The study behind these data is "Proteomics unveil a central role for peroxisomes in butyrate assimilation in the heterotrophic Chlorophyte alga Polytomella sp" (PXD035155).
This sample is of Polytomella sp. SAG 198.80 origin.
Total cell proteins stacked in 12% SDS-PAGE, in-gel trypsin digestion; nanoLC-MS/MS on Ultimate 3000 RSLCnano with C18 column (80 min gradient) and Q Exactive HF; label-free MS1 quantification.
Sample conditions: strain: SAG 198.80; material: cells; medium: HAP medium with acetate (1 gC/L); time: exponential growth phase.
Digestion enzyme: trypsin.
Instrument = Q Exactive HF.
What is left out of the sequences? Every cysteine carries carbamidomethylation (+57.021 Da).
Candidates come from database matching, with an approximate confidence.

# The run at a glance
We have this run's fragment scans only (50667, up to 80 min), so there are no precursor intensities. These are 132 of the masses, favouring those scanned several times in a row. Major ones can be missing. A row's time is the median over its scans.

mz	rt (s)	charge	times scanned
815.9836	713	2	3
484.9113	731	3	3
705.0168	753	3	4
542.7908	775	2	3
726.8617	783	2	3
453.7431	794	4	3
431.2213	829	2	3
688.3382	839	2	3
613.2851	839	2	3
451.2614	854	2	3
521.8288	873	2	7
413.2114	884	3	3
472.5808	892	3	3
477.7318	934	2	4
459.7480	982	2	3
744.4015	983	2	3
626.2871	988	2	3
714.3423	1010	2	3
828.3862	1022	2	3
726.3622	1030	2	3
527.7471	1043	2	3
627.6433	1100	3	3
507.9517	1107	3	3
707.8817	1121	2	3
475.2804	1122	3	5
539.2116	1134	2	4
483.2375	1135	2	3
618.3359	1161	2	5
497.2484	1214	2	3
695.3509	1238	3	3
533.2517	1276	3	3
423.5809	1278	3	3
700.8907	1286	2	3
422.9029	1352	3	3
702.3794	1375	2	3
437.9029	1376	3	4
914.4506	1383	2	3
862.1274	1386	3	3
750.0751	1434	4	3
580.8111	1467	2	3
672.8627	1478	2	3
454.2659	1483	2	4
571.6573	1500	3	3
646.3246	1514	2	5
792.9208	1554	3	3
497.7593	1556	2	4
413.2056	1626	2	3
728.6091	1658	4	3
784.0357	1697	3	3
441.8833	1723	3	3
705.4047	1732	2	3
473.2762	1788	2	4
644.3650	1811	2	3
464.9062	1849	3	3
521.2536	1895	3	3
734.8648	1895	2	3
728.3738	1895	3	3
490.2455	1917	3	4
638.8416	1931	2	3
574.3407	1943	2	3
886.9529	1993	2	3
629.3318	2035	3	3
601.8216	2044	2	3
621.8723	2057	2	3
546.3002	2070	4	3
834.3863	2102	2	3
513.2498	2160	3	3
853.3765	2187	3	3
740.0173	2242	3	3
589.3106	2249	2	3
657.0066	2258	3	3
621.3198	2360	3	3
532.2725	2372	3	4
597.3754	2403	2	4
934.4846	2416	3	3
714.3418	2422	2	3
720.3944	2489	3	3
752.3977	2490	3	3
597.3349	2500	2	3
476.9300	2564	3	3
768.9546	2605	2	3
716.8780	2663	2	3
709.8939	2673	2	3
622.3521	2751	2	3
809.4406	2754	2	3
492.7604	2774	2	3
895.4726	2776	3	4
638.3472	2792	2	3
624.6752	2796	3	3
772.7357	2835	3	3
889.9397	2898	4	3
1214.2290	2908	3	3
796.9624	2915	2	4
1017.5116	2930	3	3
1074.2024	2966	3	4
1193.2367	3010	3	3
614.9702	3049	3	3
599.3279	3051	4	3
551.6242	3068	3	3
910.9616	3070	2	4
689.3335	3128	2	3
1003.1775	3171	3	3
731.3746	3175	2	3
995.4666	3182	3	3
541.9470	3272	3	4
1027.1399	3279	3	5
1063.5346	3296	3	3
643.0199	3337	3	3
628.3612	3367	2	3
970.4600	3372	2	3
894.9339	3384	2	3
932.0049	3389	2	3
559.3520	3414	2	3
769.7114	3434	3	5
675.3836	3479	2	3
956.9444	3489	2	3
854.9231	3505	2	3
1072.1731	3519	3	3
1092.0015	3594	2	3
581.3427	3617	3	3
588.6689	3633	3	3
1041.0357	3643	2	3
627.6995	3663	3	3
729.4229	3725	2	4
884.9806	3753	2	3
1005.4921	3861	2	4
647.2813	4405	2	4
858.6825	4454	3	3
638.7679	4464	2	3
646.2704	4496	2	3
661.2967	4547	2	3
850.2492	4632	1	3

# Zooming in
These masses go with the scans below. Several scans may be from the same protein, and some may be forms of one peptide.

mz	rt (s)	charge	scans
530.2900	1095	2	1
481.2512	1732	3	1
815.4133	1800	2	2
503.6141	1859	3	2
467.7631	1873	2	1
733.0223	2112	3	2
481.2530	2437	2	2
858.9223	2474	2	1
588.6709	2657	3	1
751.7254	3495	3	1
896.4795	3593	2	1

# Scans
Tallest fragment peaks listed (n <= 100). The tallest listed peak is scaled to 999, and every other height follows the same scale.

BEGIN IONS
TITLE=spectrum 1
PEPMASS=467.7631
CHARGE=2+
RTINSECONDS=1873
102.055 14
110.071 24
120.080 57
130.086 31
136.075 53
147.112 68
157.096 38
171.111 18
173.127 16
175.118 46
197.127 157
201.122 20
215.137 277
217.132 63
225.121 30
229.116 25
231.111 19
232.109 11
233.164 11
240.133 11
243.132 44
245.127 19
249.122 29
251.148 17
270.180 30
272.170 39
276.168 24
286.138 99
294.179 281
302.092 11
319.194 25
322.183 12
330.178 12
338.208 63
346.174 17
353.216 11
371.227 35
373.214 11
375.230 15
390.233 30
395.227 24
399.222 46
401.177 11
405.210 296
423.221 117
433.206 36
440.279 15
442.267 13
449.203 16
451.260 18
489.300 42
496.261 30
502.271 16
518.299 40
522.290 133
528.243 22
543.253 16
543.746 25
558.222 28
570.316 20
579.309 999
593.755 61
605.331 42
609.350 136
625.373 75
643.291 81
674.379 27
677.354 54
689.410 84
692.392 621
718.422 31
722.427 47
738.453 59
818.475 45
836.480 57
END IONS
Peaks accounted for: 147.112 = y1+ +K; 294.179 = y2+ +F; 423.221 = y3+ +E; 522.290 = y4+ +V; 579.309 = y5+ +G; 692.392 = y6+ +L; 243.132 = b2+ +EI; 130.086 = y1-NH3+; 276.168 = y2-H2O+; 405.210 = y3-H2O+; 674.379 = y6-H2O+; 225.121 = b2-H2O+; 338.208 = b3-H2O+; 395.227 = b4-H2O+; 102.055 = a1+; 215.137 = a2+; 157.096 = GV internal; 171.111 = LG internal; 201.122 = VE-CO internal; 229.116 = VE internal; 270.180 = LGV internal; 286.138 = GVE internal; 399.222 = LGVE internal; 433.206 = GVEF internal; 120.080 = imm(F)
Proposed peptide: EILGVEFK
Confidence: 99%
From: Mitochondrial carrier protein (PPAR00522_LOCUS17416, A0A7S0YN92, Polytomella parva)

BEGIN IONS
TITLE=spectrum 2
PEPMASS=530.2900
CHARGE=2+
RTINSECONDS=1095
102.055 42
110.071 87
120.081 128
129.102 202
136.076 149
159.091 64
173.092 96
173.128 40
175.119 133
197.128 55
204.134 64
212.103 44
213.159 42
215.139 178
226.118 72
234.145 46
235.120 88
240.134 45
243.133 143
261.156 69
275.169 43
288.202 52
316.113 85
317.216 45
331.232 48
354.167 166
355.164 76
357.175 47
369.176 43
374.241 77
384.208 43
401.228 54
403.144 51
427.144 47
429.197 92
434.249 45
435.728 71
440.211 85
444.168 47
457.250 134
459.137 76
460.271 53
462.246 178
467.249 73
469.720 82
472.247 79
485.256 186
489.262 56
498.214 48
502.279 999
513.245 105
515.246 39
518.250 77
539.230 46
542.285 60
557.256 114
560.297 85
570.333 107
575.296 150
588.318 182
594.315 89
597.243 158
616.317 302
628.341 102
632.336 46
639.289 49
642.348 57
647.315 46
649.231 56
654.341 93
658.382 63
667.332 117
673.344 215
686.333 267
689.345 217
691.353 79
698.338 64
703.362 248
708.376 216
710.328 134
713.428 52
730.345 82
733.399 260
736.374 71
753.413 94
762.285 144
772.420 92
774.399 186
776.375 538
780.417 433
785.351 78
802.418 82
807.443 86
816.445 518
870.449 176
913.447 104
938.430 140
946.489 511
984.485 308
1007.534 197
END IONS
Peaks accounted for: 261.156 = y2+ +NK; 374.241 = y3+ +L; 489.262 = y4+ +D; 560.297 = y5+ +A; 689.345 = y6+ +E; 776.375 = y7+ +S; 946.489 = y9+ +GI; 686.333 = b7+; 913.447 = b9+ +LN; 129.102 = y1-H2O+; 472.247 = y4-NH3+; 542.285 = y5-H2O+; 102.055 = imm(E)
Proposed peptide: IGISEADLNK
Confidence: 99%
From: Mur ligase central domain-containing protein (PPAR00522_LOCUS2175, A0A7S0ULN3, Polytomella parva)

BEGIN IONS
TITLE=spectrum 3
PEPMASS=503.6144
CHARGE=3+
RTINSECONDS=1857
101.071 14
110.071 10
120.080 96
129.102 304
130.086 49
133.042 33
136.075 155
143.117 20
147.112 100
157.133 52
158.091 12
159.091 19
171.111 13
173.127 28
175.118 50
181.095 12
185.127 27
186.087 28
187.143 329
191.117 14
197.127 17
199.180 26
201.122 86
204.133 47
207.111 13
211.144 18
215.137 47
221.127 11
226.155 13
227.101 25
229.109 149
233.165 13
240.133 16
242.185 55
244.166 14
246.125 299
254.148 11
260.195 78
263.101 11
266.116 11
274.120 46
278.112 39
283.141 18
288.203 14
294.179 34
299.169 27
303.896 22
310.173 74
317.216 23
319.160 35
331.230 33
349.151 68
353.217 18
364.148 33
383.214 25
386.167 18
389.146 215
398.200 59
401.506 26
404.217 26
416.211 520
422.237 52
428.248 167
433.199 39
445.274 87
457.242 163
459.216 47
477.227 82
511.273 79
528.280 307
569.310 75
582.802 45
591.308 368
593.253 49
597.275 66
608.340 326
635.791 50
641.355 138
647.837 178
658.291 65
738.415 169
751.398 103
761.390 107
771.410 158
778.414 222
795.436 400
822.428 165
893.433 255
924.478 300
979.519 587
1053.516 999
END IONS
Peaks accounted for: 147.112 = y1+ +K; 310.173 = y2+ +Y; 457.242 = y3+ +F; 528.280 = y4+ +A; 641.355 = y5+ +L; 738.415 = y6+ +P; 795.436 = y7+ +G; 924.478 = y8+ +E; 1053.516 = y9+ +E; 591.308 = y10++ +K; 215.137 = b2+ +TI; 771.410 = b7+; 129.102 = y1-H2O+; 130.086 = y1-NH3+; 778.414 = y7-NH3+; 582.802 = y10-NH3++; 197.127 = b2-H2O+; 187.143 = a2+; 157.133 = LA-CO internal; 185.127 = LA internal; 211.144 = PL internal; 242.185 = LK internal; 120.080 = imm(F); 136.075 = imm(Y)
Proposed peptide: TILKEEGPLAFYK
Confidence: 99%
From: Mitochondrial carrier protein (PPAR00522_LOCUS17416, A0A7S0YN92, Polytomella parva)

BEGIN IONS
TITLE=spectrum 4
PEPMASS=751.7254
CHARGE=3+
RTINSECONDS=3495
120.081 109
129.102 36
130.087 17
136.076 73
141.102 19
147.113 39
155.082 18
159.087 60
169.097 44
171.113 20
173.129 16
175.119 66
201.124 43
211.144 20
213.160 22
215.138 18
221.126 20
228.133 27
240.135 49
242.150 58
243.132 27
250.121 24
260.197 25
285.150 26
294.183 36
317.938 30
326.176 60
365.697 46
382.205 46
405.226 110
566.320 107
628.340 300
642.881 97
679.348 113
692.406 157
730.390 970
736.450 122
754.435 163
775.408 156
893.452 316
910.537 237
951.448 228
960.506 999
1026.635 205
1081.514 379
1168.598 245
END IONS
Peaks accounted for: 175.119 = y1+ +R; 405.226 = y3+ +MV; 730.390 = y6+ +PLD; 365.697 = y6++; 893.452 = y7+ +Y; 1081.514 = y9+ +ST; 171.113 = b2+ +LG; 754.435 = b9+; 382.205 = b5-H2O+; 566.320 = b7-H2O+; 242.150 = GAI internal; 136.076 = imm(Y)
Proposed peptide: LGTGAIAGIIAM(ox)SSTYPLDMVR
Confidence: 90%
From: Mitochondrial carrier protein (PPAR00522_LOCUS17416, A0A7S0YN92, Polytomella parva)

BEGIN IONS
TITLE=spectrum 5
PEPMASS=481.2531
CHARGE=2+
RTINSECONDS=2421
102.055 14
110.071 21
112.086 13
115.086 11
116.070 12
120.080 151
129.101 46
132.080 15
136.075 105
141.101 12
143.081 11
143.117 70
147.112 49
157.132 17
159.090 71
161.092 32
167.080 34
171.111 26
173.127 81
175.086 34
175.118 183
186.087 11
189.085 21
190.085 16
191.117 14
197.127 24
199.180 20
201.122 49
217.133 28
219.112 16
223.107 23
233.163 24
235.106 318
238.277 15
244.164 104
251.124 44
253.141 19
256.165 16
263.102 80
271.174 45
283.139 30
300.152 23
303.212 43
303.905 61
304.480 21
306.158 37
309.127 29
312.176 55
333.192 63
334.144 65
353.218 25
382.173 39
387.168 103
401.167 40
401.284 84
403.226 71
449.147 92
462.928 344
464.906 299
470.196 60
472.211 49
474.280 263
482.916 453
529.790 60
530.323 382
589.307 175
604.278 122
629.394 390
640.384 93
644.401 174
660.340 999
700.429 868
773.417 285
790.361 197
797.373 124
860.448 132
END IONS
Peaks accounted for: no ion series assigned
Proposed peptide: not identified

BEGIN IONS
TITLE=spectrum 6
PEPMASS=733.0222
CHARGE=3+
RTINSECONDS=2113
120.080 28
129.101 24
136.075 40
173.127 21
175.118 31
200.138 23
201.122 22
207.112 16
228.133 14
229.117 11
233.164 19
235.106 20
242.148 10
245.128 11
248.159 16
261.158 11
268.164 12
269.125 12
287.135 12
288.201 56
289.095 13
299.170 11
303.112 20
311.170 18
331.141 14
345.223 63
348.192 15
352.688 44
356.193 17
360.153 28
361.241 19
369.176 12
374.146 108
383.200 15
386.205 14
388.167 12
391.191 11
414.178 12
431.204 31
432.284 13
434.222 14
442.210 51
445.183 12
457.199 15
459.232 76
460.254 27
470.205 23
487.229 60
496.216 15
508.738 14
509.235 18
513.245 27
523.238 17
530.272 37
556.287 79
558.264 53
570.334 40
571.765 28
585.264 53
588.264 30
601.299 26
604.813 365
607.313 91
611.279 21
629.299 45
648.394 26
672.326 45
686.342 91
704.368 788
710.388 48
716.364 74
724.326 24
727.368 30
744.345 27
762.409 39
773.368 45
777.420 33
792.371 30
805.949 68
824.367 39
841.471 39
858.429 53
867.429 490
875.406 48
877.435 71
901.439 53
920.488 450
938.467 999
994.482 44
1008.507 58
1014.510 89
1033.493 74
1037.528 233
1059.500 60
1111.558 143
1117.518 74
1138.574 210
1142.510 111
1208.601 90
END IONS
Peaks accounted for: 175.118 = y1+ +R; 345.223 = y3+ +VA; 460.254 = y4+ +D; 607.313 = y5+ +F; 704.368 = y6+ +P; 352.688 = y6++; 867.429 = y7+ +Y; 434.222 = y7++; 938.467 = y8+ +A; 1037.528 = y9+ +V; 1138.574 = y10+ +T; 331.141 = b3+ +LGC; 388.167 = b4+ +G; 558.264 = b6+ +AV; 629.299 = b7+ +A; 686.342 = b8+ +G; 773.368 = b9+ +S; 1059.500 = b12+ +TGQ; 1033.493 = y21-H2O++; 1142.510 = b13-H2O+; 530.272 = a6+; 173.127 = TV-CO internal; 201.122 = TV internal; 207.112 = AY-CO internal; 228.133 = GAV internal; 235.106 = AY internal; 242.148 = AVA internal; 245.128 = PF internal; 269.125 = TGQ-H2O internal; 287.135 = TGQ internal; 289.095 = CGA internal; 299.170 = GAVA internal; 360.153 = PFD internal; 120.080 = imm(F); 136.075 = imm(Y)
Proposed peptide: LGCGAVAGSTGQTVAYPFDVAR
Confidence: 95%
From: Mitochondrial carrier protein (PPAR00522_LOCUS17416, A0A7S0YN92, Polytomella parva)

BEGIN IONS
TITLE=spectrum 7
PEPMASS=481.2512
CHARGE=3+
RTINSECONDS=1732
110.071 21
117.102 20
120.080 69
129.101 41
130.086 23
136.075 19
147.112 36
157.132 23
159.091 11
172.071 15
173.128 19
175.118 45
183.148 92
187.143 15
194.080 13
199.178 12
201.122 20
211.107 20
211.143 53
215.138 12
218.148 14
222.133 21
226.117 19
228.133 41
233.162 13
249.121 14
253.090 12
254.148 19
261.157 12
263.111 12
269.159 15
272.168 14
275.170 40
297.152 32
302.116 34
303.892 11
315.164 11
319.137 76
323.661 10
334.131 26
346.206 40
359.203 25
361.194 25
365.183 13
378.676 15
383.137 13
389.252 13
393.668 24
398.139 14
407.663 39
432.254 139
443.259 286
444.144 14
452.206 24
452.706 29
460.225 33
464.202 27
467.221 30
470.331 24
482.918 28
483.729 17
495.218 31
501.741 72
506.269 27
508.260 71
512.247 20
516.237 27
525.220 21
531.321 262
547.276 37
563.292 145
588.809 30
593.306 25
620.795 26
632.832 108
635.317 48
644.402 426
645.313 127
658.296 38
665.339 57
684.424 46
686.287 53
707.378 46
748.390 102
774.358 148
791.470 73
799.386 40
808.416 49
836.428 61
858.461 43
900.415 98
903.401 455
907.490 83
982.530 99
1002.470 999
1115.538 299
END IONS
Peaks accounted for: 175.118 = y1+ +R; 361.194 = y2+ +W; 508.260 = y3+ +F; 645.313 = y4+ +H; 774.358 = y5+ +E; 903.401 = y6+ +E; 452.206 = y6++; 1002.470 = y7+ +V; 501.741 = y7++; 1115.538 = y8+ +I; 228.133 = b2+ +VQ; 378.676 = y5-H2O++; 211.107 = b2-NH3+; 495.218 = VEEH internal; 110.071 = imm(H); 120.080 = imm(F); 159.091 = imm(W); 452.706 = y6++ 13C
Proposed peptide: VQPIVEEHFWR via the M+2 peak
Confidence: 99%
From: Dynamin N-terminal domain-containing protein (PPAR00522_LOCUS1543, A0A7S0UNL7, Polytomella parva)

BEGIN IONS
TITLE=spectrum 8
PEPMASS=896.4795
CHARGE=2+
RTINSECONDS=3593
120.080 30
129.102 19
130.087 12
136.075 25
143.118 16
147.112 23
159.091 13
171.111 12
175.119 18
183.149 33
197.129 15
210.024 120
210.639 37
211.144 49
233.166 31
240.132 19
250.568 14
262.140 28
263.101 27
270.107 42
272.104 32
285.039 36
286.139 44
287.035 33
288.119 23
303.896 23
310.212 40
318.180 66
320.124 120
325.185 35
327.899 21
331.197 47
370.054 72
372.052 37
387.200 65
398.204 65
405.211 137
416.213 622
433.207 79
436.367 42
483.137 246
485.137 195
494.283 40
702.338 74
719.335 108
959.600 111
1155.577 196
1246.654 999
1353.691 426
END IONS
Peaks accounted for: 147.112 = y1+ +K; 331.197 = y3+ +PS; 1246.654 = y11+; 263.101 = b2+ +FD; 320.124 = b3+ +G; 433.207 = b4+ +I; 129.102 = y1-H2O+; 130.087 = y1-NH3+; 405.211 = a4+; 286.139 = DGI internal; 325.185 = IPN internal; 120.080 = imm(F)
Proposed peptide: FDGIIPNLFTEITPSK
Confidence: 60%
From: Dynamin N-terminal domain-containing protein (PPAR00522_LOCUS1543, A0A7S0UNL7, Polytomella parva), if the peptide is right

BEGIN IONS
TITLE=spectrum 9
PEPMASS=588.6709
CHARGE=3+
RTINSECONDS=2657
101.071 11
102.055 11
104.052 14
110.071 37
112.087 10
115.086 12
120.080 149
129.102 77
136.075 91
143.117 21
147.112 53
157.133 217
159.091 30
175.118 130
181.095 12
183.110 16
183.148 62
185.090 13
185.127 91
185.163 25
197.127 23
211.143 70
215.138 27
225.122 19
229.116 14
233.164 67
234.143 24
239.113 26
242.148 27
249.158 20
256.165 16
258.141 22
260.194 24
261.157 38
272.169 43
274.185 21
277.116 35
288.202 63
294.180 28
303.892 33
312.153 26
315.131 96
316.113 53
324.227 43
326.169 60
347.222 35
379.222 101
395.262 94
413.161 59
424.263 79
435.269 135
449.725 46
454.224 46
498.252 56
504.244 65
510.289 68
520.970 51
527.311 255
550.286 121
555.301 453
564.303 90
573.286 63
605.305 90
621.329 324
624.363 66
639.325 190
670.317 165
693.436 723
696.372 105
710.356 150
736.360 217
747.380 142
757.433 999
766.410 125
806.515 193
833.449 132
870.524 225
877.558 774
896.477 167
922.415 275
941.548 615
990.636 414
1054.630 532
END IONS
Peaks accounted for: 175.118 = y1+ +R; 272.169 = y2+ +P; 757.433 = y6+; 379.222 = y6++; 870.524 = y7+ +L; 941.548 = y8+ +A; 1054.630 = y9+ +L; 185.127 = b2+ +AI; 256.165 = b3+ +A; 710.356 = b7+; 693.436 = y6-CH4SO+; 347.222 = y6-CH4SO++; 806.515 = y7-CH4SO+; 877.558 = y8-CH4SO+; 990.636 = y9-CH4SO+; 157.133 = a2+; 316.113 = AED internal; 324.227 = PLL internal; 326.169 = DPL internal; 395.262 = PLLA internal; 413.161 = AEDP internal; 102.055 = imm(E); 104.052 = imm(M); 112.087 = imm(R-NH3)
Proposed peptide: AIAEDPLLALPM(ox)LKPR
Confidence: 99%
From: Dynamin N-terminal domain-containing protein (PPAR00522_LOCUS1543, A0A7S0UNL7, Polytomella parva)

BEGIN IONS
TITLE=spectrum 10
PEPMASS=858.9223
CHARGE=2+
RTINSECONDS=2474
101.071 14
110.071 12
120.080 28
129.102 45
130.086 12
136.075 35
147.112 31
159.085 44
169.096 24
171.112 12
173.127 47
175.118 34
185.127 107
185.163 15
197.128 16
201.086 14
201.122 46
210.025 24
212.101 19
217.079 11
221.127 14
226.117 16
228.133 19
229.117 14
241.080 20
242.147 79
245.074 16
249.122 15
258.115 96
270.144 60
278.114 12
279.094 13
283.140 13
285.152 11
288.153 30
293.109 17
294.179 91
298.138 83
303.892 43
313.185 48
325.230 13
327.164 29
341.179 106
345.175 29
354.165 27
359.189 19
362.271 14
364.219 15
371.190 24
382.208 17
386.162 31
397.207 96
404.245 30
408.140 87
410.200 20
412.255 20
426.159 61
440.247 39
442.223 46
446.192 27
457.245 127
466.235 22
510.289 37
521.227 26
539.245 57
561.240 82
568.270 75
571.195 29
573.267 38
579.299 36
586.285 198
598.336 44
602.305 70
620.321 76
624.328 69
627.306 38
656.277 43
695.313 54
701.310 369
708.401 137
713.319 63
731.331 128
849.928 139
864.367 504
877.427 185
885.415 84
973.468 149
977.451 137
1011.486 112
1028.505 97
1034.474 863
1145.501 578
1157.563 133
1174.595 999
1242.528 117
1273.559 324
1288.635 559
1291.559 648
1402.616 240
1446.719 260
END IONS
Peaks accounted for: 147.112 = y1+ +K; 294.179 = y2+ +F; 457.245 = y3+ +Y; 586.285 = y4+ +E; 701.310 = y5+ +D; 864.367 = y6+ +Y; 977.451 = y7+ +L; 1034.474 = y8+ +G; 1291.559 = y10+ +EQ; 185.127 = b2+ +IA; 129.102 = y1-H2O+; 130.086 = y1-NH3+; 568.270 = y4-H2O+; 1145.501 = y9-NH3+; 1273.559 = y10-H2O+; 1402.616 = y11-NH3+; 849.928 = precursor-H2O++; 171.112 = GL internal; 217.079 = DE-CO internal; 242.147 = LQ internal; 245.074 = DE internal; 279.094 = YD internal; 293.109 = EY internal; 313.185 = ALQ internal; 371.190 = LQE internal; 386.162 = QEQ internal; 408.140 = YDE internal; 442.223 = ALQE internal; 101.071 = imm(Q); 120.080 = imm(F); 136.075 = imm(Y)
Proposed peptide: IALQEQGLYDEYFK
Confidence: 99%
From: Dynamin N-terminal domain-containing protein (PPAR00522_LOCUS1543, A0A7S0UNL7, Polytomella parva)

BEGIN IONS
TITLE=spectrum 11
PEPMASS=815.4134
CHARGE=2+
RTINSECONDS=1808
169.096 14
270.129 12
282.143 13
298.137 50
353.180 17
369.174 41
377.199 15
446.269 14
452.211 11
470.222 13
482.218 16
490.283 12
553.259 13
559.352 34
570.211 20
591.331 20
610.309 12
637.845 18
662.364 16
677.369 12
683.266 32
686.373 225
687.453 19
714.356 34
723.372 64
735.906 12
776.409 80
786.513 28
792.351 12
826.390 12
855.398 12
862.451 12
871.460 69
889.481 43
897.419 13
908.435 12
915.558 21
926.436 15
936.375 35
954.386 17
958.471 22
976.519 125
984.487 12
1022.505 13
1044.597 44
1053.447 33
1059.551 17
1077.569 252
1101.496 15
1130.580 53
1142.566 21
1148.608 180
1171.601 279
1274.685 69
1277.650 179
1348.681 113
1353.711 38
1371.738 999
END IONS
Peaks accounted for: 377.199 = y3+ +TEK; 490.283 = y4+ +L; 591.331 = y5+ +T; 662.364 = y6+ +A; 776.409 = y7+ +N; 976.519 = y9+ +SI; 1077.569 = y10+ +T; 1148.608 = y11+ +A; 1277.650 = y12+ +E; 1348.681 = y13+ +A; 723.372 = y14++ +P; 282.143 = b3+ +(ac)-AAP; 353.180 = b4+ +A; 482.218 = b5+ +E; 553.259 = b6+ +A; 1059.551 = y10-H2O+; 298.137 = PAE internal; 369.174 = APAE internal; 470.222 = PAEAT internal
Proposed peptide: (ac)-AAPAEATSINATLTEK
Confidence: 99%
From: Mitochondrial carrier protein (PPAR00522_LOCUS17416, A0A7S0YN92, Polytomella parva)

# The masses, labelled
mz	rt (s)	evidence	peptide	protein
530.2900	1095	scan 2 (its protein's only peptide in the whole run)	IGISEADLNK	Mur ligase central domain-containing protein (A0A7S0ULN3) (rests on one peptide)
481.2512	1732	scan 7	VQPIVEEHFWR via the M+2 peak	Dynamin N-terminal domain-containing protein (A0A7S0UNL7)
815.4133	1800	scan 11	(ac)-AAPAEATSINATLTEK	Mitochondrial carrier protein (A0A7S0YN92)
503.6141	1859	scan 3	TILKEEGPLAFYK	Mitochondrial carrier protein (A0A7S0YN92)
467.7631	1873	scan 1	EILGVEFK	Mitochondrial carrier protein (A0A7S0YN92)
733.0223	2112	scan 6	LGCGAVAGSTGQTVAYPFDVAR	Mitochondrial carrier protein (A0A7S0YN92)
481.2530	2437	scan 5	unassigned	-
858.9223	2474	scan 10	IALQEQGLYDEYFK	Dynamin N-terminal domain-containing protein (A0A7S0UNL7)
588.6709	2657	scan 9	AIAEDPLLALPM(ox)LKPR	Dynamin N-terminal domain-containing protein (A0A7S0UNL7)
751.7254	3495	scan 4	LGTGAIAGIIAM(ox)SSTYPLDMVR	Mitochondrial carrier protein (A0A7S0YN92)
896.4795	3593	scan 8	FDGIIPNLFTEITPSK (uncertain)	Dynamin N-terminal domain-containing protein (A0A7S0UNL7), if the peptide is right

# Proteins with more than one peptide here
- Scans 1, 3, 4, 6 and 11: 5 peptides of Mitochondrial carrier protein (PPAR00522_LOCUS17416, A0A7S0YN92, Polytomella parva). These scans cover residues 2-17, 137-158, 180-192, 237-258 and 328-335 of its 338 residues.
- Scans 7, 9 and 10: 3 peptides of Dynamin N-terminal domain-containing protein (PPAR00522_LOCUS1543, A0A7S0UNL7, Polytomella parva). These scans cover residues 49-64, 377-387 and 431-444 of its 451 residues. Scan 8 may belong here too.